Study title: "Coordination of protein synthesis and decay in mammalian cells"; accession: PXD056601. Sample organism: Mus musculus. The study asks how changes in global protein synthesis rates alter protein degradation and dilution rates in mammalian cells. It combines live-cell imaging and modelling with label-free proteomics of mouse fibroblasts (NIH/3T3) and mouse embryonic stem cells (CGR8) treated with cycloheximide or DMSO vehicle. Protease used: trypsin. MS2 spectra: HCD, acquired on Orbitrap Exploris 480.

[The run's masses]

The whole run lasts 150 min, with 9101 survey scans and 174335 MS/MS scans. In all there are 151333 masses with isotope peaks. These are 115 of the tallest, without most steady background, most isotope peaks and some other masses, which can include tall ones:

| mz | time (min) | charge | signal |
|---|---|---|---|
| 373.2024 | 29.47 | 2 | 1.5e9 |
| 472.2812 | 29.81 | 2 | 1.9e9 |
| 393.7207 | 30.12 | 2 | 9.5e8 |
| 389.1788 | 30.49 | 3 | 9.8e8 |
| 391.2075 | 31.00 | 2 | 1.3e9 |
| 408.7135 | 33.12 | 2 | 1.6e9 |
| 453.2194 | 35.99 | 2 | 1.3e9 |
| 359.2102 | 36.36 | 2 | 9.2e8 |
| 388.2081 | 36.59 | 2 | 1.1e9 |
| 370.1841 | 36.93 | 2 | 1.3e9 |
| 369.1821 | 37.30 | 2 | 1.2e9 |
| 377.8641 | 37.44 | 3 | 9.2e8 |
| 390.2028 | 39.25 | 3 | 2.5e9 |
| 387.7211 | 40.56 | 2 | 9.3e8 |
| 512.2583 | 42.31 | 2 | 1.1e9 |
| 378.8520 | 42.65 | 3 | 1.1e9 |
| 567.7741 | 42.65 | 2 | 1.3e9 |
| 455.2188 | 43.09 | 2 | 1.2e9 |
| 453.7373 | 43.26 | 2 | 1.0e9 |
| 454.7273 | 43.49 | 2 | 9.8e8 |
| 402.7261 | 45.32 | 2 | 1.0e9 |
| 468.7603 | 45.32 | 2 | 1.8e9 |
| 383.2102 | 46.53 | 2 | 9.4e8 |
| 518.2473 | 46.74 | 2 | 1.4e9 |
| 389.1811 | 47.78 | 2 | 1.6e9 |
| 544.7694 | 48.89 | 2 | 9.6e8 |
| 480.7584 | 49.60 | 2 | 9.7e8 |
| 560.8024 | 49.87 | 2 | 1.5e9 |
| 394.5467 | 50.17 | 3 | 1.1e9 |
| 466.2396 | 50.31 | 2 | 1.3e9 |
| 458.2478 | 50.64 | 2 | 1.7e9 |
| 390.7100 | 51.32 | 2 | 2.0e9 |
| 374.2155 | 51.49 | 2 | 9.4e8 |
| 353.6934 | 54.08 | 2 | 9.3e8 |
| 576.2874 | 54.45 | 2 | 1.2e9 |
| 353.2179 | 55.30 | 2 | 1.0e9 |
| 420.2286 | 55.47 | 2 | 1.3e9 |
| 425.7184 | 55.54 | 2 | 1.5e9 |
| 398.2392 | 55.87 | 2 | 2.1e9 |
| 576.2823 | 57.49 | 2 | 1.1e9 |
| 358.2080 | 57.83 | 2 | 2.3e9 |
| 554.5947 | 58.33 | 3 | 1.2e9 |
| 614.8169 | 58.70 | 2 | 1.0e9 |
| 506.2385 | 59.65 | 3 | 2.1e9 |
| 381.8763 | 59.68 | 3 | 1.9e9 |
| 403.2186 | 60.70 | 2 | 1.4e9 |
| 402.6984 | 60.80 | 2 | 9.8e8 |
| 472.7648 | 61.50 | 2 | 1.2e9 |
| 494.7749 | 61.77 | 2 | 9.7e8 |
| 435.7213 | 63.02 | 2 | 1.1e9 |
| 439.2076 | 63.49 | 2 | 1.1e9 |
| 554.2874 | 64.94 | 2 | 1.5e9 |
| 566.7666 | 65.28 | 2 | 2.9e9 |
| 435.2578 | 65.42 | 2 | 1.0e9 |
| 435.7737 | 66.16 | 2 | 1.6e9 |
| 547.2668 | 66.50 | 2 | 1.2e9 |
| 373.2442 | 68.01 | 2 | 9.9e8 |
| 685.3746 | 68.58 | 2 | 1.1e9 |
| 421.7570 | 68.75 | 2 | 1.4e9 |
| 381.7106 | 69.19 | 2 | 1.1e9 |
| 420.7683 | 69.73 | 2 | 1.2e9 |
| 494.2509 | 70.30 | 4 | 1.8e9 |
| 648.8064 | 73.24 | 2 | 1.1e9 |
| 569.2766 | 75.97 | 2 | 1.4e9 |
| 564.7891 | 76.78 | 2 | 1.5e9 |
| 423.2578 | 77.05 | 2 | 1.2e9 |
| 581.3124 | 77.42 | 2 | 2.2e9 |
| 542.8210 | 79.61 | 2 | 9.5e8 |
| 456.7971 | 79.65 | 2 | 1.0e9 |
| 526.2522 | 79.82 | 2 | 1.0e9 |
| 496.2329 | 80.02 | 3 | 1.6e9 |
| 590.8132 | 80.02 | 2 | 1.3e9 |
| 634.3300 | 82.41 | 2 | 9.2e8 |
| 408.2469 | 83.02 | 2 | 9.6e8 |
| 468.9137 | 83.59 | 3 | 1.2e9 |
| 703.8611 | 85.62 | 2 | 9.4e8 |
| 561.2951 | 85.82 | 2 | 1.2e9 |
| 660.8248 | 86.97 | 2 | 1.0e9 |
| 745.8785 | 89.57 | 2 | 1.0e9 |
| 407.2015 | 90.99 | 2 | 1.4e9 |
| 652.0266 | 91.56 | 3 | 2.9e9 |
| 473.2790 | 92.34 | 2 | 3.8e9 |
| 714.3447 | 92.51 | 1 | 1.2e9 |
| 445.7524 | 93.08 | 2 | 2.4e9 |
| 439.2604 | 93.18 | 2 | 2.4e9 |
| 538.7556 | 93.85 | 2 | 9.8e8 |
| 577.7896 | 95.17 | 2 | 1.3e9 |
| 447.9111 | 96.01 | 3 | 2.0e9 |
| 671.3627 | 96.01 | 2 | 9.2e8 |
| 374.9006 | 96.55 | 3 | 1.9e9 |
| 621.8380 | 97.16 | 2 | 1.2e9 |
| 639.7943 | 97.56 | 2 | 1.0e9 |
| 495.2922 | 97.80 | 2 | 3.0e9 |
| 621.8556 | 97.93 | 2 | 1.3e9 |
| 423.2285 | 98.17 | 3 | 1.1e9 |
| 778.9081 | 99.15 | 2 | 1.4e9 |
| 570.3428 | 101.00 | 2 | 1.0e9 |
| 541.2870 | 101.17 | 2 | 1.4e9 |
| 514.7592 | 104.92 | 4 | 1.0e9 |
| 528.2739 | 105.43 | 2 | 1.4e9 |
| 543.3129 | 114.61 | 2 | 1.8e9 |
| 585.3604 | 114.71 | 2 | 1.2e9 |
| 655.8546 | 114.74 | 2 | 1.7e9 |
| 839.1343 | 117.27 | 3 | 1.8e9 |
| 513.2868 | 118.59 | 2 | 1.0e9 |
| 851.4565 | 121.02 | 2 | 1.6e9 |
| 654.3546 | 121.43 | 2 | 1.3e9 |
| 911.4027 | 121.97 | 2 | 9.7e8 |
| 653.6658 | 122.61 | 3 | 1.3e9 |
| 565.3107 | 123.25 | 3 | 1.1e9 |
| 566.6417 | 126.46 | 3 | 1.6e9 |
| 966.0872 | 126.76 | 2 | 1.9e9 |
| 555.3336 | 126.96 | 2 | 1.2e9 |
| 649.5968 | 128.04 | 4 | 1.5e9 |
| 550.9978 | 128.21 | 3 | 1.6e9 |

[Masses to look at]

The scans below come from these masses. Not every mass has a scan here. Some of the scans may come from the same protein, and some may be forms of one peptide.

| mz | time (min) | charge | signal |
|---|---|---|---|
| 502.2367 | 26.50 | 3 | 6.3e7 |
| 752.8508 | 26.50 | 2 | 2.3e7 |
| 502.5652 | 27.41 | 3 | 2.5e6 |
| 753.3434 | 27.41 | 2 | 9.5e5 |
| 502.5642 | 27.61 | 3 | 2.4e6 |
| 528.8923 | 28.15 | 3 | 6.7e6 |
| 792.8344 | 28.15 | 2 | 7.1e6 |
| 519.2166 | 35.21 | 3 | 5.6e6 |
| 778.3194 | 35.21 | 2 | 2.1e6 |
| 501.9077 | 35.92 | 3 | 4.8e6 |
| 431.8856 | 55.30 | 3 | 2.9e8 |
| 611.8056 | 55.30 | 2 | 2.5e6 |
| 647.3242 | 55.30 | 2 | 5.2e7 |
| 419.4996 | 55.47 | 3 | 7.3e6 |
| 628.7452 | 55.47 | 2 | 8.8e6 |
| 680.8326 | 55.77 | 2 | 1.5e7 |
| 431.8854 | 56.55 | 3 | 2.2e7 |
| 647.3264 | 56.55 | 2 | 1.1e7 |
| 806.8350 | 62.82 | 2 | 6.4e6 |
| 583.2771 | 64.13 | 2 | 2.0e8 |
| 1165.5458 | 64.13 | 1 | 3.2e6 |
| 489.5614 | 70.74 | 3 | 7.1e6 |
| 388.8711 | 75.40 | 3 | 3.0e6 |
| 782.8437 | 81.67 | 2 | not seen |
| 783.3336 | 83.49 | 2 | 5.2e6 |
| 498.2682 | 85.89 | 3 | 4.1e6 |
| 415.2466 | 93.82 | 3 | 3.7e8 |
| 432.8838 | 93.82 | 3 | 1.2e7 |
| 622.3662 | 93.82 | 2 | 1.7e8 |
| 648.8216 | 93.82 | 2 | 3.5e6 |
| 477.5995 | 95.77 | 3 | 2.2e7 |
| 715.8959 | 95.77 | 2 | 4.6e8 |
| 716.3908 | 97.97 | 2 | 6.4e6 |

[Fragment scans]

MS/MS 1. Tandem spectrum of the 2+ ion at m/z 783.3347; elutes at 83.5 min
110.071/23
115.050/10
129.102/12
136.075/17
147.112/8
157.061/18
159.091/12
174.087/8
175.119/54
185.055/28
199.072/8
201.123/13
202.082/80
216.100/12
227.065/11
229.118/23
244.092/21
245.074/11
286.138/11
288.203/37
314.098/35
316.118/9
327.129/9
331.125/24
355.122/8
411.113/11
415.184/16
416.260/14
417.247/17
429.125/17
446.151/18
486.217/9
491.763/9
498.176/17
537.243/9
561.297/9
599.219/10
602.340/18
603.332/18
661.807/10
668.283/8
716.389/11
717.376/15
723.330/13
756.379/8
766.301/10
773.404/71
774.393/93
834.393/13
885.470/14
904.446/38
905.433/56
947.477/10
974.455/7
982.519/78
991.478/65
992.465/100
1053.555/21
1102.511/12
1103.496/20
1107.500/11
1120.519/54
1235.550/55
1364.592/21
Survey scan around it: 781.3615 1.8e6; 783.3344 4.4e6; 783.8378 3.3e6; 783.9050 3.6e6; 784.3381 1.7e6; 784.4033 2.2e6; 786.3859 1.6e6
Annotation: 159.091 imm. W; 174.087 a(2); 175.119 y(1); 185.055 b(2)-NH3; 202.082 b(2); 216.100 int. NE-CO; 227.065 int. ED-H2O; 244.092 int. NE; 245.074 int. ED; 288.203 y(2); 314.098 b(3)-NH3; 331.125 b(3); 416.260 y(3); 429.125 b(4)-NH3; 446.151 b(4); 602.340 y(4); 716.389 y(5); 756.379 y(6)-NH3; 773.404 y(6); 904.446 y(7); 974.455 y(8)-NH3; 991.478 y(8); 1102.511 y(9)-H2O; 1103.496 y(9)-NH3; 1120.519 y(9); 1235.550 y(10); 1364.592 y(11)
What it could be: {"SNEDQ(+0.98)SMGNWQIR": "35%", "SNEDQSMGN(+0.98)WQIR": "30%", "SNEDQSMGNWQ(+0.98)IR": "30%"}
The fragments leave the site open.

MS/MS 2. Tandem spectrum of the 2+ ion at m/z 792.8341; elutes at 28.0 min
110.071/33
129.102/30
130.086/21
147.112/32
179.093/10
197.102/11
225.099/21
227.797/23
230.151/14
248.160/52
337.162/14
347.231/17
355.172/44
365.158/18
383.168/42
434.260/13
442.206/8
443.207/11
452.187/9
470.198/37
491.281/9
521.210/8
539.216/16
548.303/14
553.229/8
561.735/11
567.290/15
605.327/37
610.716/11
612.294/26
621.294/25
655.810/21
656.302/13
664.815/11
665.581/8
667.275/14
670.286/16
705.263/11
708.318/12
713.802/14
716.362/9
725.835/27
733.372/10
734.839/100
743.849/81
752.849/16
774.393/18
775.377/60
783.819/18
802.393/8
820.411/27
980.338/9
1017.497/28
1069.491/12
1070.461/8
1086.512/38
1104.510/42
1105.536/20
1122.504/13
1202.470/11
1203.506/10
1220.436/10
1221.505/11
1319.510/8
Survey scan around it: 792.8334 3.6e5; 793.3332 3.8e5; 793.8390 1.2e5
Annotation: 110.071 imm. H; 129.102 y(1)-H2O; 130.086 y(1)-NH3; 147.112 y(1); 197.102 int. SH-CO; 225.099 int. SH; 230.151 y(2)-H2O; 248.160 y(2); 347.231 y(3); 355.172 a(4); 365.158 b(4)-H2O; 383.168 b(4); 434.260 y(4); 442.206 a(5); 452.187 b(5)-H2O; 470.198 b(5); 491.281 y(5); 539.216 b(6)-H3PO4; 548.303 y(6); 605.327 y(7); 610.716 b(13)-H2O^2; 621.294 y(13)-H3PO4^2; 664.815 y(14)-H3PO4^2; 667.275 b(7)-H3PO4; 670.286 y(13)^2; 708.318 y(15)-H3PO4^2; 713.802 y(14)^2; 716.362 y(8)-NH3; 733.372 y(8); 743.849 p-H3PO4^2; 783.819 p-H2O^2; 802.393 y(9)-H2O; 820.411 y(9); 980.338 b(9); 1017.497 y(11)-H3PO4; 1104.510 y(12)-H3PO4; 1220.436 b(13)-H2O; 1319.510 b(14)-H2O
What it could be: {"ASSHSS(+79.97)QSQGGGSVTK": "95%"}

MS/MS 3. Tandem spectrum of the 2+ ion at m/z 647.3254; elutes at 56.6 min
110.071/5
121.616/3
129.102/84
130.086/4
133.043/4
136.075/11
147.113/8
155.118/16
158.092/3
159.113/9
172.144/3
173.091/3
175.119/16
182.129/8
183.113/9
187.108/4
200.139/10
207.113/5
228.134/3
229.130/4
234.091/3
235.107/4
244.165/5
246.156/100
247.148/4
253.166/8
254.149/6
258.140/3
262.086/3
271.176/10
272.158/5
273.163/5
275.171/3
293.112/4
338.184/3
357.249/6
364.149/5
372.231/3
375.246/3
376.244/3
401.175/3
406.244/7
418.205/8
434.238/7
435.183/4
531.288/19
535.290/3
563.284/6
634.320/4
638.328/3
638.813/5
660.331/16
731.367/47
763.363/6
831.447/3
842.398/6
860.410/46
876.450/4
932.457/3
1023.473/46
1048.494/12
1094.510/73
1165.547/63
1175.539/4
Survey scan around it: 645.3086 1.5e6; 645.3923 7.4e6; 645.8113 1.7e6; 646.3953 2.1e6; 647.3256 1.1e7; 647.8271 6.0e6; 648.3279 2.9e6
Annotation: 136.075 imm. Y; 158.092 y(1)-NH3; 172.144 a(2); 175.119 y(1); 182.129 b(2)-H2O; 183.113 b(2)-NH3; 200.139 b(2); 207.113 int. AY-CO; 229.130 y(2)-NH3; 235.107 int. AY; 246.156 y(2); 253.166 b(3)-H2O; 254.149 b(3)-NH3; 271.176 b(3); 293.112 int. YE; 364.149 int. AYE; 401.175 y(4)-NH3; 406.244 a(4); 418.205 y(4); 434.238 b(4); 531.288 y(5); 535.290 a(5); 563.284 b(5); 634.320 b(6); 638.813 p-NH3^2; 660.331 y(6); 731.367 y(7); 763.363 b(7); 842.398 y(8)-H2O; 860.410 y(8); 876.450 b(8); 1023.473 y(9); 1048.494 b(10); 1094.510 y(10); 1165.547 y(11)
What it could be: {"KAAYEAELGDAR": "99%"}

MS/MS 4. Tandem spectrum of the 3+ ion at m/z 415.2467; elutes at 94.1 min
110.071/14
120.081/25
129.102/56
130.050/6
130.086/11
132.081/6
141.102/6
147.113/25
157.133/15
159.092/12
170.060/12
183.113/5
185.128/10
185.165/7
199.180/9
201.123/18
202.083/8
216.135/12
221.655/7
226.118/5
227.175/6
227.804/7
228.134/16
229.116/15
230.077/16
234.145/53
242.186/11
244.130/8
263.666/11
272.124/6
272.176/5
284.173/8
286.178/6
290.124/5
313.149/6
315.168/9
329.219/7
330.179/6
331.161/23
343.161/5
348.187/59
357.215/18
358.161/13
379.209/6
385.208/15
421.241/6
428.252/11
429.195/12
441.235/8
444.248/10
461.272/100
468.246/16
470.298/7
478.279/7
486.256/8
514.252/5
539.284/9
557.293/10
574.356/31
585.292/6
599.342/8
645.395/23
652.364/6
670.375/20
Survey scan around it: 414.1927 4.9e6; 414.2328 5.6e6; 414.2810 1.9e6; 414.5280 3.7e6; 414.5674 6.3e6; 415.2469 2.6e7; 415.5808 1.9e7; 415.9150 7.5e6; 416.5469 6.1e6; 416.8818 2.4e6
Annotation: 129.102 y(1)-H2O; 130.086 y(1)-NH3; 147.113 y(1); 157.133 int. AL-CO; 185.128 int. AL; 199.180 int. LL-CO; 201.123 int. DL-CO; 202.083 int. NS; 216.135 y(2)-H2O; 227.175 int. LL; 228.134 int. LN; 229.116 int. DL; 234.145 y(2); 242.186 b(2); 244.130 int. KD; 315.168 int. LNS; 329.219 a(3); 330.179 y(3)-H2O; 331.161 y(3)-NH3; 348.187 y(3); 357.215 b(3); 358.161 int. DLE; 379.209 y(7)-NH3^2; 428.252 int. LLNS; 429.195 int. DLEA; 444.248 y(4)-NH3; 461.272 y(4); 470.298 b(4); 486.256 int. KDLE; 574.356 y(5); 599.342 b(5); 645.395 y(6); 652.364 b(6)-H2O; 670.375 b(6)
What it could be: {"LKDLEALLNSK": "99%"}

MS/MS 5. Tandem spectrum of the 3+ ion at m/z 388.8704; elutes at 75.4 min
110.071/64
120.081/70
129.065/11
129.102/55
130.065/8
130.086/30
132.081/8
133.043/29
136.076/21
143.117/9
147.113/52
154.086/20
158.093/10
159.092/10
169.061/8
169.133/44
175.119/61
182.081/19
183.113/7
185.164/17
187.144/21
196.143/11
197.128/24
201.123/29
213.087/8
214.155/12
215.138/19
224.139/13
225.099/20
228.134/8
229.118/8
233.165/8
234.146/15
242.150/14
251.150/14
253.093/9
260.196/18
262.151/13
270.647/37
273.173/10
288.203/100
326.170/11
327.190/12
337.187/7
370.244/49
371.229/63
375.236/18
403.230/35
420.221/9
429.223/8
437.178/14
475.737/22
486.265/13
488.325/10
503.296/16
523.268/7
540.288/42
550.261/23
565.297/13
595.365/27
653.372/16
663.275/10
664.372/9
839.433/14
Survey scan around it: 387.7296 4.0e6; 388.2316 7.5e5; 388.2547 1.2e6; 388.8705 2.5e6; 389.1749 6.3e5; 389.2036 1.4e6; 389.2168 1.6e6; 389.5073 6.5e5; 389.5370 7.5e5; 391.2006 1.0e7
Annotation: 110.071 imm. H; 158.093 y(1)-NH3; 175.119 y(1); 187.144 a(2); 197.128 b(2)-H2O; 215.138 b(2); 270.647 y(4)^2; 288.203 y(2); 326.170 b(3); 327.190 y(5)^2; 403.230 y(3); 420.221 y(7)^2; 475.737 y(8)^2; 540.288 y(4); 653.372 y(5); 839.433 y(7)
What it could be: {"TLE(-18.01)GELHDLR": "85%"}

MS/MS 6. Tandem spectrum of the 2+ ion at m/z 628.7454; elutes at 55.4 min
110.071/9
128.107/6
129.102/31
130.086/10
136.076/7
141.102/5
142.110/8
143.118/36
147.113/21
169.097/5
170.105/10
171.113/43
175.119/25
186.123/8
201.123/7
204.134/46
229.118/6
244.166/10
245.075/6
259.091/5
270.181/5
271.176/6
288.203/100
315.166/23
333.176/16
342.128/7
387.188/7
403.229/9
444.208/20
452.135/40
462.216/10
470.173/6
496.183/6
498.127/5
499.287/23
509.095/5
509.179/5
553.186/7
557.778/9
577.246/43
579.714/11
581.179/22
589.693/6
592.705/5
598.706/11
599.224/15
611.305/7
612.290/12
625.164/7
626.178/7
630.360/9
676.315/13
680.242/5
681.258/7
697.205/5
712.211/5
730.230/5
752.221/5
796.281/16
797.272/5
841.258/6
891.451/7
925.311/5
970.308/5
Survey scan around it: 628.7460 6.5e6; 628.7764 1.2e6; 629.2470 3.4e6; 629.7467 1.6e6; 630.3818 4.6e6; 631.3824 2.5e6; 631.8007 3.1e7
Annotation: 129.102 y(1)-H2O; 130.086 y(1)-NH3; 143.118 a(2); 147.113 y(1); 171.113 b(2); 186.123 y(2)-H2O; 201.123 int. EV-CO; 204.134 y(2); 229.118 int. EV; 245.075 int. DE; 259.091 int. EE; 270.181 b(3); 315.166 y(3)-H2O; 333.176 y(3); 444.208 y(4)-H2O; 452.135 b(4); 462.216 y(4); 553.186 a(5); 577.246 y(5); 581.179 b(5); 676.315 y(6); 680.242 b(6)
What it could be: {"VAVEEVDEEGK and an iron(III) ion in place of three protons (+52.911 Da), position not fixed by the fragments": "90%"}

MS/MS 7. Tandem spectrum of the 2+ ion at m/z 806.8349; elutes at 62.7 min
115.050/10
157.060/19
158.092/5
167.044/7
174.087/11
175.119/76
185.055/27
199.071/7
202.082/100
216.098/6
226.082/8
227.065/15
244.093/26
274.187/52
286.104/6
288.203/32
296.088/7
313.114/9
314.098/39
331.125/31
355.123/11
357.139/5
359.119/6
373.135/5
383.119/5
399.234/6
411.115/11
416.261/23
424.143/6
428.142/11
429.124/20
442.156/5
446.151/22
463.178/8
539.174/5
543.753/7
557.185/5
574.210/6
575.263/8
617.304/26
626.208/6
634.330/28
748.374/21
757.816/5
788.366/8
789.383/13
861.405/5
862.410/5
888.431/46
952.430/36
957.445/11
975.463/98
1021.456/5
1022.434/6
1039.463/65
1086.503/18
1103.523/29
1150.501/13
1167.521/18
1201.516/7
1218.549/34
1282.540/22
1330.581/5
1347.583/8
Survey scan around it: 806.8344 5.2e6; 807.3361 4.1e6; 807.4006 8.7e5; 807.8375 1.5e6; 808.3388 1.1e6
Annotation: 158.092 y(1)-NH3; 174.087 a(2); 175.119 y(1); 185.055 b(2)-NH3; 202.082 b(2); 216.098 int. QS; 226.082 int. NE-H2O; 244.093 int. NE; 288.203 y(2); 313.114 b(3)-H2O; 314.098 b(3)-NH3; 331.125 b(3); 355.123 int. EDQ-H2O; 359.119 int. NED; 373.135 int. EDQ; 399.234 y(3)-NH3; 416.261 y(3); 428.142 b(4)-H2O; 429.124 b(4)-NH3; 446.151 b(4); 557.185 b(5)-NH3; 574.210 b(5); 575.263 y(9)-H2O^2; 617.304 y(4)-NH3; 634.330 y(4); 748.374 y(5); 788.366 y(6)-NH3; 888.431 y(7)-CH4SO; 952.430 y(7); 975.463 y(8)-CH4SO; 1021.456 y(8)-H2O; 1022.434 y(8)-NH3; 1039.463 y(8); 1103.523 y(9)-CH4SO; 1150.501 y(9)-NH3; 1167.521 y(9); 1218.549 y(10)-CH4SO; 1282.540 y(10); 1347.583 y(11)-CH4SO
What it could be: {"SNEDQSM(+15.99)GNW(+31.99)QIR": "90%"}

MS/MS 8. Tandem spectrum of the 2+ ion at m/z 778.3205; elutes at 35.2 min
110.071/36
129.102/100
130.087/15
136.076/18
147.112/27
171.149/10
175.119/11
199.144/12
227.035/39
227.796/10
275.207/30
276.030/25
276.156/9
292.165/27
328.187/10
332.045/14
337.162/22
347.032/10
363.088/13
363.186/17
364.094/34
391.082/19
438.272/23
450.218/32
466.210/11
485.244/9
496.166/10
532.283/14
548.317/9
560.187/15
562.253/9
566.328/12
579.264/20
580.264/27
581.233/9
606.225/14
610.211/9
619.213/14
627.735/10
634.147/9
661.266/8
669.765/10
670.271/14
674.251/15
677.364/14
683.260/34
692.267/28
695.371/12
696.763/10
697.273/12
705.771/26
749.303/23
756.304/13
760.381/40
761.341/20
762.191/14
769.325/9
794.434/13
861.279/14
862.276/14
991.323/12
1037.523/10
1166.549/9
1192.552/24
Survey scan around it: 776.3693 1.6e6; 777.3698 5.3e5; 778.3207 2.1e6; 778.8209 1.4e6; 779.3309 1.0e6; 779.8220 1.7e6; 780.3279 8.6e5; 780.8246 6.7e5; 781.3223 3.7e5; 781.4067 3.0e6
Annotation: 110.071 imm. H; 129.102 y(1)-H2O; 130.087 y(1)-NH3; 136.076 imm. Y; 147.112 y(1); 275.207 y(2); 337.162 b(3); 438.272 y(3); 548.317 y(4)-H2O; 566.328 y(4); 634.147 b(5); 669.765 y(10)-H2O^2; 670.271 y(10)-NH3^2; 677.364 y(5)-H2O; 695.371 y(5); 696.763 b(11)-NH3^2; 762.191 b(6); 769.325 p-H2O^2; 794.434 y(6); 861.279 b(7); 862.276 b(7) iso1; 1037.523 y(8)
What it could be: {"AQHEDQVEQYKK, carrying an iron(III) ion in place of three protons (+52.911 Da) at an undetermined site": "90%"}

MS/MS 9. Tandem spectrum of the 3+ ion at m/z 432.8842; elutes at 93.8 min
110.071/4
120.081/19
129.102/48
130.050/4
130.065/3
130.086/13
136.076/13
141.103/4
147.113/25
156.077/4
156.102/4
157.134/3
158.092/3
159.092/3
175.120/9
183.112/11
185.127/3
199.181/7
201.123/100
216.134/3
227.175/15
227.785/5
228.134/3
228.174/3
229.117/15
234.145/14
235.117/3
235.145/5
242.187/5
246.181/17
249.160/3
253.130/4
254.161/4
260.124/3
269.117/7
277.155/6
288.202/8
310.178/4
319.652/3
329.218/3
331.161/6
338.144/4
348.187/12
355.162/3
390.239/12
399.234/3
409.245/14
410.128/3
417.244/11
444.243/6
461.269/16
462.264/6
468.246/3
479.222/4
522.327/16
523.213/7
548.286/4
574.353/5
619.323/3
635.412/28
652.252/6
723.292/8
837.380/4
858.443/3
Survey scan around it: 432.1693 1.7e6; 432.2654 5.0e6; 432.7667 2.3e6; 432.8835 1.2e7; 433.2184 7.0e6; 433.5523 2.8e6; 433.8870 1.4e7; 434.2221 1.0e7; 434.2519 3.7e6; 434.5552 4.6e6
Compared with scan 4, the neutral mass is about 52.91 Da heavier. Shared peaks include that scan's b(2), y(1), y(2), y(3), y(4) and y(5). Shifted by that mass: scan 4's b(3) to 410.128, b(4) to 523.213, b(5) to 652.252, b(6) to 723.292.
Annotation: 129.102 y(1)-H2O; 130.086 y(1)-NH3; 147.113 y(1); 216.134 y(2)-H2O; 234.145 y(2); 242.187 b(2); 331.161 y(3)-NH3; 348.187 y(3); 410.128 b(3); 444.243 y(4)-NH3; 461.269 y(4); 523.213 b(4); 574.353 y(5); 652.252 b(5); 723.292 b(6)
What it could be: {"LKDLEALLNSK with an iron(III) ion in place of three protons (+52.911 Da); the site is not settled": "90%"}

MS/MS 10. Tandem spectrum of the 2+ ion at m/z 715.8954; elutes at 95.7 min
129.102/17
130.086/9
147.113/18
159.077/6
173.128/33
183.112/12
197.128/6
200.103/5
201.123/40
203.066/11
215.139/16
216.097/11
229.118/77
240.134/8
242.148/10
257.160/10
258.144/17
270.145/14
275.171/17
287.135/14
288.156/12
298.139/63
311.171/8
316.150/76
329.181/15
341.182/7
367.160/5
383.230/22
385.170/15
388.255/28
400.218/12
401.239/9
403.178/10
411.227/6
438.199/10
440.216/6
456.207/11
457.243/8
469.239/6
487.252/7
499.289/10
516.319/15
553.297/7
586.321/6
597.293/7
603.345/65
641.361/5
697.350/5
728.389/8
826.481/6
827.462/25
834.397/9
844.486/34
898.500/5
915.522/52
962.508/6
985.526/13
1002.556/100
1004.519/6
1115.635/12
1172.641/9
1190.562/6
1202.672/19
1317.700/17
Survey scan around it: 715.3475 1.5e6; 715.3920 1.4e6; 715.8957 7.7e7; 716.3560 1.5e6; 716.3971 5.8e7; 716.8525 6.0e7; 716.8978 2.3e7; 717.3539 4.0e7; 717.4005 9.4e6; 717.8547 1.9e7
Annotation: 129.102 y(1)-H2O; 130.086 y(1)-NH3; 147.113 y(1); 159.077 int. SA; 200.103 int. AQ; 201.123 a(2); 203.066 int. DS; 216.097 int. SQ; 229.118 b(2); 242.148 int. QL; 257.160 y(2)-H2O; 258.144 y(2)-NH3; 275.171 y(2); 287.135 int. SAQ; 288.156 a(3); 298.139 b(3)-H2O; 311.171 int. QLS-H2O; 316.150 b(3); 329.181 int. QLS; 388.255 y(3); 400.218 int. LSAQ; 403.178 int. DSLS; 411.227 b(4)-H2O; 457.243 int. QLSQ; 499.289 y(4)-NH3; 516.319 y(4); 586.321 y(5)-NH3; 603.345 y(5); 697.350 b(7)-H2O; 826.481 y(7)-H2O; 827.462 y(7)-NH3; 844.486 y(7); 898.500 y(8)-NH3; 915.522 y(8); 985.526 y(9)-NH3; 1002.556 y(9); 1115.635 y(10); 1202.672 y(11); 1317.700 y(12)
What it could be: {"IDSLSAQLSQLQK": "99%"}

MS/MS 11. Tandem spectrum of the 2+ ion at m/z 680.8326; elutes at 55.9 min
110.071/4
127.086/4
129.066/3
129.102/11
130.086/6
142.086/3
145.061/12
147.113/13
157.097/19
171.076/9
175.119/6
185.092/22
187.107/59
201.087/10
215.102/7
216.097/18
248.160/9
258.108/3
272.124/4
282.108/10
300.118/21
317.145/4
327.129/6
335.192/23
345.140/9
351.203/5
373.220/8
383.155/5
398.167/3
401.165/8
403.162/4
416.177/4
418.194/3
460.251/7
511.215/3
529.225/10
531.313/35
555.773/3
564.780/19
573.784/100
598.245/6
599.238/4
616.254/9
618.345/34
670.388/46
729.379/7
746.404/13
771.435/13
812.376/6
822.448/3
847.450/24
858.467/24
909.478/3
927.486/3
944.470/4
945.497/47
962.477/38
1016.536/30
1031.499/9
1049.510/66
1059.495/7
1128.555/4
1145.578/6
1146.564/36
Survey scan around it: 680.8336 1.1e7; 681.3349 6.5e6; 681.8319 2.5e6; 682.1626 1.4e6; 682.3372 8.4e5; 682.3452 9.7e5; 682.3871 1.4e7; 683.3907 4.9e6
Annotation: 145.061 b(2); 175.119 y(1); 216.097 b(3); 258.108 int. GAQ(+0.98); 272.124 int. AQ(+0.98)A; 317.145 a(4); 327.129 b(4)-H2O; 345.140 b(4); 373.220 y(3); 398.167 b(5)-H2O; 416.177 b(5); 460.251 y(4); 564.780 y(11)-NH3^2; 670.388 y(6); 771.435 y(7); 858.467 y(8); 927.486 y(9)-H2O; 945.497 y(9); 1016.536 y(10); 1128.555 y(11)-NH3; 1145.578 y(11)
What it could be: {"SGAQ(+0.98)ASSTPLSPTR": "90%"}

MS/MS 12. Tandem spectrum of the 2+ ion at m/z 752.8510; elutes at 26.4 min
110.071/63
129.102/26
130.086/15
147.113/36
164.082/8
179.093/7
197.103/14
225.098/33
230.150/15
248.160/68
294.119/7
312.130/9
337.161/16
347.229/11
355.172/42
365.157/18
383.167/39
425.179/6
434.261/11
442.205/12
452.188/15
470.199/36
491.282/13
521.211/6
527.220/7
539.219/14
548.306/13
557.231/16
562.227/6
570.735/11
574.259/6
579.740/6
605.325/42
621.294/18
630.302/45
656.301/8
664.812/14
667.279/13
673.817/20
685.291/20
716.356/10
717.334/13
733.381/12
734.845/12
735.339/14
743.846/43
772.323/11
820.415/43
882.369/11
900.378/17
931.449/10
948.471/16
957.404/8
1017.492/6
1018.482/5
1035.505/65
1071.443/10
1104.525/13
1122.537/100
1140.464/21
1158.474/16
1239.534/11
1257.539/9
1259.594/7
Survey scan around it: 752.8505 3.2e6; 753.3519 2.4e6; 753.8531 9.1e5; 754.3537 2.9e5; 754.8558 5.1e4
Relative to scan 2, this peptide measures about 79.97 Da lighter. Shared peaks include scan 2's y(2), y(3), y(4), y(5), y(6), y(7), y(8) and y(9). Shifted by that mass, divided by the ion's charge: scan 2's b(9) to 900.378, y(13)^2 to 630.302, y(14)^2 to 673.817.
Annotation: 110.071 imm. H; 129.102 y(1)-H2O; 130.086 y(1)-NH3; 147.113 y(1); 197.103 int. SH-CO; 225.098 int. SH; 230.150 y(2)-H2O; 248.160 y(2); 294.119 int. SSH-H2O; 312.130 int. SSH; 347.229 y(3); 355.172 a(4); 365.157 b(4)-H2O; 383.167 b(4); 434.261 y(4); 442.205 a(5); 452.188 b(5)-H2O; 470.199 b(5); 491.282 y(5); 527.220 b(12)-H2O^2; 539.219 b(6)-H2O; 548.306 y(6); 557.231 b(6); 570.735 b(13)-H2O^2; 579.740 b(13)^2; 605.325 y(7); 621.294 y(13)-H2O^2; 630.302 y(13)^2; 664.812 y(14)-H2O^2; 667.279 b(7)-H2O; 673.817 y(14)^2; 685.291 b(7); 716.356 y(8)-NH3; 717.334 y(15)^2; 733.381 y(8); 743.846 p-H2O^2; 772.323 b(8); 820.415 y(9); 882.369 b(9)-H2O; 900.378 b(9); 931.449 y(10)-NH3; 948.471 y(10); 957.404 b(10); 1017.492 y(11)-H2O; 1018.482 y(11)-NH3; 1035.505 y(11); 1071.443 b(12); 1104.525 y(12)-H2O; 1122.537 y(12); 1140.464 b(13)-H2O; 1158.474 b(13); 1239.534 b(14)-H2O; 1257.539 b(14); 1259.594 y(13)
What it could be: {"ASSHSSQSQGGGSVTK": "99%"}

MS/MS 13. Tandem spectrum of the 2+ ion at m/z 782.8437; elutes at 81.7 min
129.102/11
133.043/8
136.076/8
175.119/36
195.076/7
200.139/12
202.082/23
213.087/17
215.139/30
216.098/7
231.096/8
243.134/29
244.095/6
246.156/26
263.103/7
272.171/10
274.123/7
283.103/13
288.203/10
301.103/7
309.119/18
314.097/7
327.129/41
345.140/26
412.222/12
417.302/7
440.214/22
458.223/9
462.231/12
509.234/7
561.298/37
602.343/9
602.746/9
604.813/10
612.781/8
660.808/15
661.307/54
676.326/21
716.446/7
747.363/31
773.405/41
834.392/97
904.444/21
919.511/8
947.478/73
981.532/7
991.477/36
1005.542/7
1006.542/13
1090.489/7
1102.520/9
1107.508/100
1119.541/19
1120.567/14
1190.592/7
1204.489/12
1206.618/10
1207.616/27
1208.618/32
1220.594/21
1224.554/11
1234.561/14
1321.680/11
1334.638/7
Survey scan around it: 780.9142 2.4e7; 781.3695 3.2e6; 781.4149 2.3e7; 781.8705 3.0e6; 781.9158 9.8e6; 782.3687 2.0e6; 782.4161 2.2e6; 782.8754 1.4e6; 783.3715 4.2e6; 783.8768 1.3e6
Relative to scan 7, this peptide measures about 47.98 Da lighter. Shared peaks include scan 7's b(2), y(1) and y(2). Moved by the same mass: that scan's y(7) to 904.444, y(8) to 991.477, y(9) to 1119.541, y(10) to 1234.561.
Annotation: 175.119 y(1); 202.082 b(2); 288.203 y(2); 314.097 b(3)-NH3; 602.343 y(4); 773.405 y(6); 904.444 y(7); 991.477 y(8); 1119.541 y(9); 1234.561 y(10)
What it could be: {"SNEDQSMGNWQIR": "99%"}
Further peaks fit a co-eluting peptide: ETNLC(+57.02)LSADVSEAR/2 at m/z 782.87, with 231.096 b(2); 246.156 y(2); 345.140 b(3); 458.223 b(4); 462.231 y(4); 561.298 y(5); 676.326 y(6); 747.363 y(7); 834.392 y(8); 947.478 y(9); 1107.508 y(10); 1220.594 y(11); 1334.638 y(12)

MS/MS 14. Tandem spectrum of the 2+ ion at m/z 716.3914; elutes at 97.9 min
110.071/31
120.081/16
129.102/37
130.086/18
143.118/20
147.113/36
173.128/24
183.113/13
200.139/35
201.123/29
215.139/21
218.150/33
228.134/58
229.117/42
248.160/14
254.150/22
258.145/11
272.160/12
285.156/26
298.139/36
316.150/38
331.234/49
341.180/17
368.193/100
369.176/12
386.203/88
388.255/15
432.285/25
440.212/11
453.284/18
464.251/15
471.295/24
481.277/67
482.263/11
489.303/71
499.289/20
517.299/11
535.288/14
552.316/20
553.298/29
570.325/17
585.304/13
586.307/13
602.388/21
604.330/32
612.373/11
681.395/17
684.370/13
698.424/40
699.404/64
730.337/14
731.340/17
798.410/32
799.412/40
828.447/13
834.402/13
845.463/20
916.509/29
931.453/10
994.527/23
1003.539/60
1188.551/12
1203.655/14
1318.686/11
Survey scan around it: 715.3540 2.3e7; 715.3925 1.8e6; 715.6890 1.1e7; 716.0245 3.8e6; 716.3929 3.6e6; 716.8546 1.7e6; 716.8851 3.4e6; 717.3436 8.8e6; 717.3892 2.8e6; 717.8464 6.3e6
Relative to scan 10, the neutral mass is about 0.99 Da heavier. Recurring here: scan 10's b(2), b(3), y(1) and y(3). Shifted by that mass: that scan's y(4) to 517.299, y(5) to 604.330, y(7) to 845.463, y(8) to 916.509, y(9) to 1003.539.
Annotation: 129.102 y(1)-H2O; 130.086 y(1)-NH3; 147.113 y(1); 201.123 a(2); 229.117 b(2); 254.150 int. LSA-H2O; 258.145 y(2)-NH3; 272.160 int. LSA; 298.139 b(3)-H2O; 316.150 b(3); 388.255 y(3); 499.289 y(4)-H2O; 517.299 y(4); 604.330 y(5); 699.404 y(6)-H2O; 828.447 b(8); 845.463 y(7); 916.509 y(8); 1003.539 y(9); 1203.655 y(11); 1318.686 y(12)
What it could be: {"IDSLSAQLSQ(+0.98)LQK": "90%", "IDSLSAQLSQLQ(+0.98)K": "5%"}
The fragments leave the site open.

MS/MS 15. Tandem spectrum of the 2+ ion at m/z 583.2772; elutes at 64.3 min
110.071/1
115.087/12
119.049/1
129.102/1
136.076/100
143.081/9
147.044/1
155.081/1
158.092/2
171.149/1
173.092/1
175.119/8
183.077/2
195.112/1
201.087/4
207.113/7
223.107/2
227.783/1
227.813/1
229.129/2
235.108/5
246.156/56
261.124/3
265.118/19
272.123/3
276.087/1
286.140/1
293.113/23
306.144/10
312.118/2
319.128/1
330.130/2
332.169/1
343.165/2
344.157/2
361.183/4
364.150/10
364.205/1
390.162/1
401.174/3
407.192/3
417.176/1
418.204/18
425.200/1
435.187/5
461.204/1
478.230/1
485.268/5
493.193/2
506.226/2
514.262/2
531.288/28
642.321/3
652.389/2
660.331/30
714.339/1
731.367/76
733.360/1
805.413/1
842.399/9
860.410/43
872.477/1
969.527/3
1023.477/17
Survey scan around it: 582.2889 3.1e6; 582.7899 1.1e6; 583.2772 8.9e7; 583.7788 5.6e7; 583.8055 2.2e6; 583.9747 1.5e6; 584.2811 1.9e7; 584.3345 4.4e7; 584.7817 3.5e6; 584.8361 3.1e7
Compared with scan 3, this peptide measures about 128.10 Da lighter. Shared peaks include that scan's y(1), y(2), y(4), y(5), y(6), y(7), y(8) and y(9). Moved by the same mass: that scan's b(3) to 143.081 (b(2) here), b(4) to 306.144 (b(3) here), b(5) to 435.187 (b(4) here), b(6) to 506.226 (b(5) here).
Annotation: 115.087 a(2); 136.076 imm. Y; 143.081 b(2); 158.092 y(1)-NH3; 173.092 int. EA-CO; 175.119 y(1); 183.077 int. EA-H2O; 201.087 int. EA; 207.113 int. AY-CO; 229.129 y(2)-NH3; 235.108 int. AY; 246.156 y(2); 265.118 int. YE-CO; 286.140 int. LGD; 293.113 int. YE; 306.144 b(3); 312.118 int. EAE-H2O; 330.130 int. EAE; 344.157 y(3)-NH3; 361.183 y(3); 364.150 int. AYE; 401.174 y(4)-NH3; 407.192 a(4); 417.176 b(4)-H2O; 418.204 y(4); 435.187 b(4); 478.230 a(5); 493.193 int. YEAE; 506.226 b(5); 514.262 y(5)-NH3; 531.288 y(5); 642.321 y(6)-H2O; 660.331 y(6); 714.339 y(7)-NH3; 731.367 y(7); 842.399 y(8)-H2O; 860.410 y(8); 1023.477 y(9)
What it could be: {"AAYEAELGDAR": "99%"}

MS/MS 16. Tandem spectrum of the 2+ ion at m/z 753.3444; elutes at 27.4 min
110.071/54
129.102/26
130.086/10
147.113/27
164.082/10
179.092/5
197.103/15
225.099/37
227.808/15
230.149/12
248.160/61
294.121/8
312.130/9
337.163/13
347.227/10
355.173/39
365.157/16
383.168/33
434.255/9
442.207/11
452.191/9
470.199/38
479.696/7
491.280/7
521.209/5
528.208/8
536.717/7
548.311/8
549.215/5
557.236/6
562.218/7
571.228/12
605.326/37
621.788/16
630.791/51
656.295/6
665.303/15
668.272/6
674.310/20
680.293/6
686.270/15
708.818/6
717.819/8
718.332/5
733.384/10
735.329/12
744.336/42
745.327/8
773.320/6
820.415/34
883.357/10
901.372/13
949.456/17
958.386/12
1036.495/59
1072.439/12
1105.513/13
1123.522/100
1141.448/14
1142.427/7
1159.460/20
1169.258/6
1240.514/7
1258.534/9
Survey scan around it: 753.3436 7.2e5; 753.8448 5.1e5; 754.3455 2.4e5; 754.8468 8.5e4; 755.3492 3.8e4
Compared with scan 12, this peptide measures about 0.99 Da heavier. The peaks in common include that scan's y(2), y(3), y(4), y(5), y(6), y(7), y(8) and y(9). Moved by the same mass: that scan's b(7) to 686.270, b(9) to 901.372, b(10) to 958.386, b(12) to 1072.439, b(13) to 1159.460.
Annotation: 110.071 imm. H; 129.102 y(1)-H2O; 130.086 y(1)-NH3; 147.113 y(1); 197.103 int. SH-CO; 225.099 int. SH; 230.149 y(2)-H2O; 248.160 y(2); 294.121 int. SSH-H2O; 312.130 int. SSH; 347.227 y(3); 355.173 a(4); 365.157 b(4)-H2O; 383.168 b(4); 434.255 y(4); 442.207 a(5); 452.191 b(5)-H2O; 470.199 b(5); 479.696 b(10)^2; 491.280 y(5); 528.208 b(12)-NH3^2; 536.717 b(12)^2; 548.311 y(6); 557.236 b(6); 571.228 b(13)-H2O^2; 605.326 y(7); 621.788 y(13)-H2O^2; 630.791 y(13)^2; 665.303 y(14)-H2O^2; 668.272 b(7)-H2O; 674.310 y(14)^2; 680.293 b(15)^2; 686.270 b(7); 708.818 y(15)-H2O^2; 717.819 y(15)^2; 733.384 y(8); 744.336 p-H2O^2; 820.415 y(9); 883.357 b(9)-H2O; 901.372 b(9); 949.456 y(10); 958.386 b(10); 1036.495 y(11); 1072.439 b(12); 1105.513 y(12)-H2O; 1123.522 y(12); 1141.448 b(13)-H2O; 1142.427 b(13)-NH3; 1159.460 b(13); 1240.514 b(14)-H2O; 1258.534 b(14)
What it could be: {"ASSHSSQ(+0.98)SQGGGSVTK": "99%"}

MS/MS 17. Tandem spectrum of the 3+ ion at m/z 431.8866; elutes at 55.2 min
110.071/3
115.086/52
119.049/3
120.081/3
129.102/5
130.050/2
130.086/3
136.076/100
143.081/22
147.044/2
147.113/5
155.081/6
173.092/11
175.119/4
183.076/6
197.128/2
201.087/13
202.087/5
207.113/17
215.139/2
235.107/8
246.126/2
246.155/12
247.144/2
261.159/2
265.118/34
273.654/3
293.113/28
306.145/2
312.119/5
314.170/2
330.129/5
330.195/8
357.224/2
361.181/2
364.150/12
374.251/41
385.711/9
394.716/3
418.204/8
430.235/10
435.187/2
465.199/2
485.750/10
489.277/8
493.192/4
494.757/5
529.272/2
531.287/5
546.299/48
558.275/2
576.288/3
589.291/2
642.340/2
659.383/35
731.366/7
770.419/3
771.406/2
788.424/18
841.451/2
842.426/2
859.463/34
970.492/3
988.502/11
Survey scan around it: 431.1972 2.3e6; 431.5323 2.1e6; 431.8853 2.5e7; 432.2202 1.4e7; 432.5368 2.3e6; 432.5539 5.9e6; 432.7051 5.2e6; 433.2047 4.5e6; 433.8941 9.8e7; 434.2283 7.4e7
Compared with scan 15, this peptide measures about 128.10 Da heavier. Recurring here: that scan's b(2), b(3) and b(4). Moved by the same mass: that scan's y(2) to 374.251 (y(3) here), y(3) to 489.277 (y(4) here), y(4) to 546.299 (y(5) here), y(5) to 659.383 (y(6) here), y(6) to 788.424 (y(7) here).
Annotation: 115.086 a(2); 129.102 y(1)-H2O; 130.086 y(1)-NH3; 136.076 imm. Y; 143.081 b(2); 147.113 y(1); 173.092 int. EA-CO; 183.076 int. EA-H2O; 201.087 int. EA; 207.113 int. AY-CO; 235.107 int. AY; 265.118 int. YE-CO; 273.654 y(5)^2; 293.113 int. YE; 306.145 b(3); 312.119 int. EAE-H2O; 314.170 int. AEL; 330.129 int. EAE; 330.195 y(6)^2; 357.224 y(3)-NH3; 364.150 int. AYE; 374.251 y(3); 385.711 y(7)-H2O^2; 394.716 y(7)^2; 430.235 y(8)^2; 435.187 b(4); 485.750 y(9)-H2O^2; 489.277 y(4); 493.192 int. YEAE; 494.757 y(9)^2; 529.272 y(5)-NH3; 546.299 y(5); 576.288 y(10)^2; 659.383 y(6); 770.419 y(7)-H2O; 771.406 y(7)-NH3; 788.424 y(7); 841.451 y(8)-H2O; 859.463 y(8); 970.492 y(9)-H2O; 988.502 y(9)
What it could be: {"AAYEAELGDARK": "99%"}

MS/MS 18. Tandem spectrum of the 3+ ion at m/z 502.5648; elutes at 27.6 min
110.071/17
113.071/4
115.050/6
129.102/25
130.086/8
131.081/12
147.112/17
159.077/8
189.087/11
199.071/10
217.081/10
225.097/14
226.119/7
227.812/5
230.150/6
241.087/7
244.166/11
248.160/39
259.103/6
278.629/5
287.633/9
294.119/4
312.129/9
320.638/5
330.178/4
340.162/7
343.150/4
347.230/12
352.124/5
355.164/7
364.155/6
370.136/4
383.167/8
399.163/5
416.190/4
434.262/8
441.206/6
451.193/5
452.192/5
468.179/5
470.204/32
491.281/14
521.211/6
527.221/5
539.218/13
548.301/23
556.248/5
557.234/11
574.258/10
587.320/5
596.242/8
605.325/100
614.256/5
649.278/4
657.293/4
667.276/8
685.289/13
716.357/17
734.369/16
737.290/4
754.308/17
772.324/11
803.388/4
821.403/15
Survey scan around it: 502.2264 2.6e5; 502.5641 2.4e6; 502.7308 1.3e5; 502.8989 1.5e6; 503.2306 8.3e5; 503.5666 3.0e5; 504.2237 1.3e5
Same neutral mass as scan 16, at another charge and at about the same time. A modification may sit on another residue here, which would move the fragments between the two sites. Recurring here: that scan's b(6), y(1), y(2), y(3), y(4), y(5), y(6) and y(7).
Annotation: 110.071 imm. H; 115.050 int. GG; 129.102 y(1)-H2O; 130.086 y(1)-NH3; 131.081 a(2); 147.112 y(1); 159.077 b(2); 189.087 int. SQ(+0.98)-CO; 199.071 int. SQ(+0.98)-H2O; 217.081 int. SQ(+0.98); 225.097 int. SH; 230.150 y(2)-H2O; 248.160 y(2); 259.103 int. GGGS; 294.119 int. SSH-H2O; 312.129 int. SSH; 343.150 b(7)^2; 347.230 y(3); 383.167 b(4); 399.163 int. SSHS; 434.262 y(4); 451.193 b(9)^2; 452.192 b(5)-H2O; 470.204 b(5); 491.281 y(5); 539.218 b(6)-H2O; 548.301 y(6); 557.234 b(6); 587.320 y(7)-H2O; 605.325 y(7); 657.293 a(7); 667.276 b(7)-H2O; 685.289 b(7); 716.357 y(8)-H2O; 734.369 y(8); 754.308 b(8)-H2O; 772.324 b(8); 803.388 y(9)-H2O; 821.403 y(9)
What it could be: {"ASSHSSQSQ(+0.98)GGGSVTK": "99%"}

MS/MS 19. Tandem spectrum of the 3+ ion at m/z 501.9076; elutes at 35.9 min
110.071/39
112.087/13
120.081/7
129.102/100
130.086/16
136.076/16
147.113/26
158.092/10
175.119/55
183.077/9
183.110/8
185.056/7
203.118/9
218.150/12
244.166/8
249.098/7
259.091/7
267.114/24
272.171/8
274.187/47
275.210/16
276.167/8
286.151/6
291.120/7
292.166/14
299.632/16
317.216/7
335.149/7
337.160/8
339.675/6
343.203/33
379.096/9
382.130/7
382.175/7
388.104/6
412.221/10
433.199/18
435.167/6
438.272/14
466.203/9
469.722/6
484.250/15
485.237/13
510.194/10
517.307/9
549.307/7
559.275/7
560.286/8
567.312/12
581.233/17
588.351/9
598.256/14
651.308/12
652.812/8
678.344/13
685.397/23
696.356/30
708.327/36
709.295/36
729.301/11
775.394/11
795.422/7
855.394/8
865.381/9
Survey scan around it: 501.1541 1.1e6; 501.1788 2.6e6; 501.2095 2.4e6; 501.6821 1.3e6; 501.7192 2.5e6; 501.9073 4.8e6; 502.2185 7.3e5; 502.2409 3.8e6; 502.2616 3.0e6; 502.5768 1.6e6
Compared with scan 8, the neutral mass is about 51.93 Da lighter. Shared peaks include that scan's b(3), y(1), y(2) and y(3).
Annotation: 110.071 imm. H; 129.102 y(1)-H2O; 130.086 y(1)-NH3; 136.076 imm. Y; 147.113 y(1); 183.077 b(2)-NH3; 275.210 y(2); 291.120 b(5)^2; 337.160 b(3); 339.675 y(5)-H2O^2; 438.272 y(3); 466.203 b(4); 510.194 int. QHED; 549.307 y(4)-H2O; 567.312 y(4); 581.233 b(5); 652.812 y(10)^2; 678.344 y(5)-H2O; 696.356 y(5); 708.327 y(11)-NH3^2; 709.295 b(6); 795.422 y(6)
What it could be: {"AQHEDQVEQ(+0.98)YKK": "99%"}

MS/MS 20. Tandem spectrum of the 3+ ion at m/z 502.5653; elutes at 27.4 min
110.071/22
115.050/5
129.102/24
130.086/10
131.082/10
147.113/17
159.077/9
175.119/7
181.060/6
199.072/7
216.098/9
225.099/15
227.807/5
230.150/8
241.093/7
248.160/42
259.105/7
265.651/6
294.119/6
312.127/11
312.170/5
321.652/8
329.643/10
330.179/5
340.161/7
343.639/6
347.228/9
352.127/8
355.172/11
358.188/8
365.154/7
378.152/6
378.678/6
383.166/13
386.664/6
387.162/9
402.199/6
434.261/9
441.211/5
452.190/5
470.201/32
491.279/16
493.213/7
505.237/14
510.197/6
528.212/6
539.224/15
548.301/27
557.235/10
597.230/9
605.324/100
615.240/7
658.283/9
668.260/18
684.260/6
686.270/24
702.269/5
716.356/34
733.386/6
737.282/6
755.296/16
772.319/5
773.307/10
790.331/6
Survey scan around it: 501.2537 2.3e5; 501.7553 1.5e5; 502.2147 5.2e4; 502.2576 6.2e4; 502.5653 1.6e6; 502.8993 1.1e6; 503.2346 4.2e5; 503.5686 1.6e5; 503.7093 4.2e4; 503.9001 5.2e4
Same neutral mass as scan 16, in a different charge state and at about the same time. The peaks in common include that scan's y(1), y(2), y(3), y(4), y(5), y(6), y(7) and y(8).
Annotation: 110.071 imm. H; 115.050 int. GG; 129.102 y(1)-H2O; 130.086 y(1)-NH3; 131.082 a(2); 147.113 y(1); 159.077 b(2); 216.098 int. SQ; 225.099 int. SH; 230.150 y(2)-H2O; 248.160 y(2); 259.105 int. GGGS; 265.651 y(6)-H2O^2; 343.639 b(7)^2; 347.228 y(3); 355.172 a(4); 358.188 y(8)-H2O^2; 365.154 b(4)-H2O; 378.152 b(8)-H2O^2; 383.166 b(4); 387.162 b(8)^2; 402.199 y(9)-NH3^2; 434.261 y(4); 452.190 b(5)-H2O; 470.201 b(5); 491.279 y(5); 528.212 b(12)-NH3^2; 539.224 b(6)-H2O; 548.301 y(6); 557.235 b(6); 605.324 y(7); 658.283 a(7); 668.260 b(7)-H2O; 686.270 b(7); 716.356 y(8)-NH3; 733.386 y(8); 755.296 b(8)-H2O; 773.307 b(8)
What it could be: {"ASSHSSQ(+0.98)SQGGGSVTK": "99%"}

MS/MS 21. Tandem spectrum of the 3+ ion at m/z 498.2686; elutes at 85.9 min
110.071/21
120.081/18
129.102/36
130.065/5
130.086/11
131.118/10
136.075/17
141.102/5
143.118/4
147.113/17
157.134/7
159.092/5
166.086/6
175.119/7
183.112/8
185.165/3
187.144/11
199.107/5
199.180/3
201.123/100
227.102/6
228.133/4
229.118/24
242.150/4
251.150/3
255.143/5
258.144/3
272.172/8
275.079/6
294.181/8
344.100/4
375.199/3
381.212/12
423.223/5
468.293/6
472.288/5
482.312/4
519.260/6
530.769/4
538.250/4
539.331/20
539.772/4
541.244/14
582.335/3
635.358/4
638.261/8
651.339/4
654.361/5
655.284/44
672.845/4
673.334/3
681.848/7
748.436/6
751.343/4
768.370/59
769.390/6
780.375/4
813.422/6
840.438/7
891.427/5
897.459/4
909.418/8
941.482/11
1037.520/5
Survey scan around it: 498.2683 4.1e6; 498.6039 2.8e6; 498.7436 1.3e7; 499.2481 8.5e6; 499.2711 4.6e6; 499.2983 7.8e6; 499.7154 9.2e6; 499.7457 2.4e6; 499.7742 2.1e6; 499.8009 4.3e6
Annotation: 120.081 imm. F; 129.102 y(1)-H2O; 130.086 y(1)-NH3; 147.113 y(1); 242.150 b(2); 258.144 y(2)-H2O; 423.223 y(3); 519.260 y(8)^2; 538.250 y(4); 651.339 y(5); 681.848 y(11)-NH3^2; 780.375 y(6); 909.418 y(7); 1037.520 y(8)
What it could be: {"LQTLKEELDFQ(+0.98)K": "90%"}

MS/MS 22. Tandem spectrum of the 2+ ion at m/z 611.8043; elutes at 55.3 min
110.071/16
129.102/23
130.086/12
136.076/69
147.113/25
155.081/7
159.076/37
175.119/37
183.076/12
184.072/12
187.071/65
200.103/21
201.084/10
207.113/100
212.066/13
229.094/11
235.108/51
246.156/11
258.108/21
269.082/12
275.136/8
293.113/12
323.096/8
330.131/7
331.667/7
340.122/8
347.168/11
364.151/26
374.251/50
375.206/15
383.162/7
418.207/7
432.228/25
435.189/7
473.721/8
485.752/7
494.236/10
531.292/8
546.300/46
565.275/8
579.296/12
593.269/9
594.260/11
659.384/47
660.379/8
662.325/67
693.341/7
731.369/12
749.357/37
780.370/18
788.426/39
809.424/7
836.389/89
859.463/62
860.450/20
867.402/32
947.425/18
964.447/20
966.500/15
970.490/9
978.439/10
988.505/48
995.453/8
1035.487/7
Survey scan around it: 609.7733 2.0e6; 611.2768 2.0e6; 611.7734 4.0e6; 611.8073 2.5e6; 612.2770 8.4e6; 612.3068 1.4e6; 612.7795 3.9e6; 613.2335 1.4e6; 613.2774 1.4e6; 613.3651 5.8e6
Compared with scan 17, this peptide measures about 71.04 Da lighter. The two peak together, so the shorter may have broken off the longer in the ion source. The peaks in common include that scan's y(1), y(3), y(5), y(6), y(7), y(8) and y(9). Shifted by that mass: scan 17's b(3) to 235.108 (b(2) here), b(4) to 364.151 (b(3) here).
Annotation: 129.102 y(1)-H2O; 130.086 y(1)-NH3; 136.076 imm. Y; 147.113 y(1); 159.076 int. DA-CO; 187.071 int. DA; 207.113 a(2); 235.108 b(2); 293.113 int. YE; 330.131 int. EAE; 364.151 b(3); 374.251 y(3); 435.189 b(4); 485.752 y(9)-H2O^2; 546.300 y(5); 659.384 y(6); 788.426 y(7); 859.463 y(8); 970.490 y(9)-H2O; 988.505 y(9)
What it could be: {"AYEAELGDARK": "99%"}

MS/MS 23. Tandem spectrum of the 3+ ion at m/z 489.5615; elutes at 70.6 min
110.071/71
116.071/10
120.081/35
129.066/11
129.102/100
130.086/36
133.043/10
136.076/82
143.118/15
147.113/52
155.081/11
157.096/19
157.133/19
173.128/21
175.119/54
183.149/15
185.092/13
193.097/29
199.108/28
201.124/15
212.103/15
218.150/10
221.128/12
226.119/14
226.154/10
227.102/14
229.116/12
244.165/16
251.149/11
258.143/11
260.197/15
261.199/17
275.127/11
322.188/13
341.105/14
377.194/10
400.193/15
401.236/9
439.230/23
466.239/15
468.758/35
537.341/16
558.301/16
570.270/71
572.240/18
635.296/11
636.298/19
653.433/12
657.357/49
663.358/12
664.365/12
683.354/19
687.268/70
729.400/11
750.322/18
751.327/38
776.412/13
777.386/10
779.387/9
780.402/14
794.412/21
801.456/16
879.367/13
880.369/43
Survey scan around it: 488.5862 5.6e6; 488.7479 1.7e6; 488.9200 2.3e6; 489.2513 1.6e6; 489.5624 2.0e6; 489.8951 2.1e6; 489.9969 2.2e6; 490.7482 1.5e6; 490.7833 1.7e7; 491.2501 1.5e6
Annotation: 136.076 imm. Y; 175.119 y(1); 400.193 b(3); 439.230 y(3); 570.270 y(4); 572.240 b(5); 683.354 y(5); 687.268 b(6); 780.402 y(6)
What it could be: {"RQN(+0.98)GDDPLMTYR": "75%", "RQ(+0.98)NGDDPLMTYR": "15%"}
The fragments leave the site open.

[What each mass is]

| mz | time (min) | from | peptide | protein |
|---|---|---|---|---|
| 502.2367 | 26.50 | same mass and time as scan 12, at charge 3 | ASSHSSQSQGGGSVTK | Lmna |
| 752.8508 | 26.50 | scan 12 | ASSHSSQSQGGGSVTK | Lmna |
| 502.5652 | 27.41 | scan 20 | ASSHSSQ(+0.98)SQGGGSVTK | Lmna |
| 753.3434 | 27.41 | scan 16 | ASSHSSQ(+0.98)SQGGGSVTK | Lmna |
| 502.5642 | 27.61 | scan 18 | ASSHSSQSQ(+0.98)GGGSVTK | Lmna |
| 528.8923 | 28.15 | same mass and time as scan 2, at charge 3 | ASSHSS(+79.97)QSQGGGSVTK | Lmna |
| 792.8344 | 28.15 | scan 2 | ASSHSS(+79.97)QSQGGGSVTK | Lmna |
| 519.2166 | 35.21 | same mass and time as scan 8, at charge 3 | AQHEDQVEQYKK, carrying an iron(III) ion in place of three protons (+52.911 Da) at an undetermined site | Lmna |
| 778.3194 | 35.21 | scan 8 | AQHEDQVEQYKK with an iron(III) ion in place of three protons (+52.911 Da) (unlocalised) | Lmna |
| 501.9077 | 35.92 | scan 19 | AQHEDQVEQ(+0.98)YKK | Lmna |
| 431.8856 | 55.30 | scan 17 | AAYEAELGDARK | Lmna |
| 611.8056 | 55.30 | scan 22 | AYEAELGDARK | Lmna |
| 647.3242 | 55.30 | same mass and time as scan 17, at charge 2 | AAYEAELGDARK | Lmna |
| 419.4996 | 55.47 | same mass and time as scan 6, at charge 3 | VAVEEVDEEGK with an iron(III) ion in place of three protons (+52.911 Da); the site is not settled | Lmna |
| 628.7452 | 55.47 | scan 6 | VAVEEVDEEGK + an iron(III) ion in place of three protons (+52.911 Da) (site open) | Lmna |
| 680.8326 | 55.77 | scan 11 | SGAQ(+0.98)ASSTPLSPTR | Lmna |
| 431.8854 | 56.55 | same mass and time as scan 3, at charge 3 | KAAYEAELGDAR | Lmna |
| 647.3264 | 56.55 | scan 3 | KAAYEAELGDAR | Lmna |
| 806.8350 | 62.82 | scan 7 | SNEDQSM(+15.99)GNW(+31.99)QIR | Lmna |
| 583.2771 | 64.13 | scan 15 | AAYEAELGDAR | Lmna |
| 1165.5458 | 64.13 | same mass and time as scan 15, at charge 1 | AAYEAELGDAR | Lmna |
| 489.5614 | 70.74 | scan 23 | RQN(+0.98)GDDPLMTYR (site uncertain) | Lmna |
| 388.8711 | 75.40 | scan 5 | TLE(-18.01)GELHDLR | Lmna |
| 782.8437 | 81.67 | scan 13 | SNEDQSMGNWQIR | Lmna |
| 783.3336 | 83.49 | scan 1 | SNEDQ(+0.98)SMGNWQIR (site uncertain) | Lmna |
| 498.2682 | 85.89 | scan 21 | LQTLKEELDFQ(+0.98)K | Lmna |
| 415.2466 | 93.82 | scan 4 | LKDLEALLNSK | Lmna |
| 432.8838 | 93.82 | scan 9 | LKDLEALLNSK and an iron(III) ion in place of three protons (+52.911 Da), position not fixed by the fragments | Lmna |
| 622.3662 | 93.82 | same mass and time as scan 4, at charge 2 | LKDLEALLNSK | Lmna |
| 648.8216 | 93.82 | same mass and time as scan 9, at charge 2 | LKDLEALLNSK plus an iron(III) ion in place of three protons (+52.911 Da), site not determined | Lmna |
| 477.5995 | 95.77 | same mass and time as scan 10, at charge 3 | IDSLSAQLSQLQK | Lmna |
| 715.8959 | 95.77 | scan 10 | IDSLSAQLSQLQK | Lmna |
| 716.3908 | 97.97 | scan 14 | IDSLSAQLSQ(+0.98)LQK (site uncertain) | Lmna |

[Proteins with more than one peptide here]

- Scans 1, 2, 3, 4, 5, 6, 7, 8, 9, 10, 11, 12, 13, 14, 15, 16, 17, 18, 19, 20, 21, 22 and 23: 14 peptides of Prelamin-A/C (Lmna, P48678). These scans cover residues 12-25, 78-90, 134-144, 157-166, 197-208, 250-261, 299-311, 402-417, 440-450 and 458-482 of its 665 residues.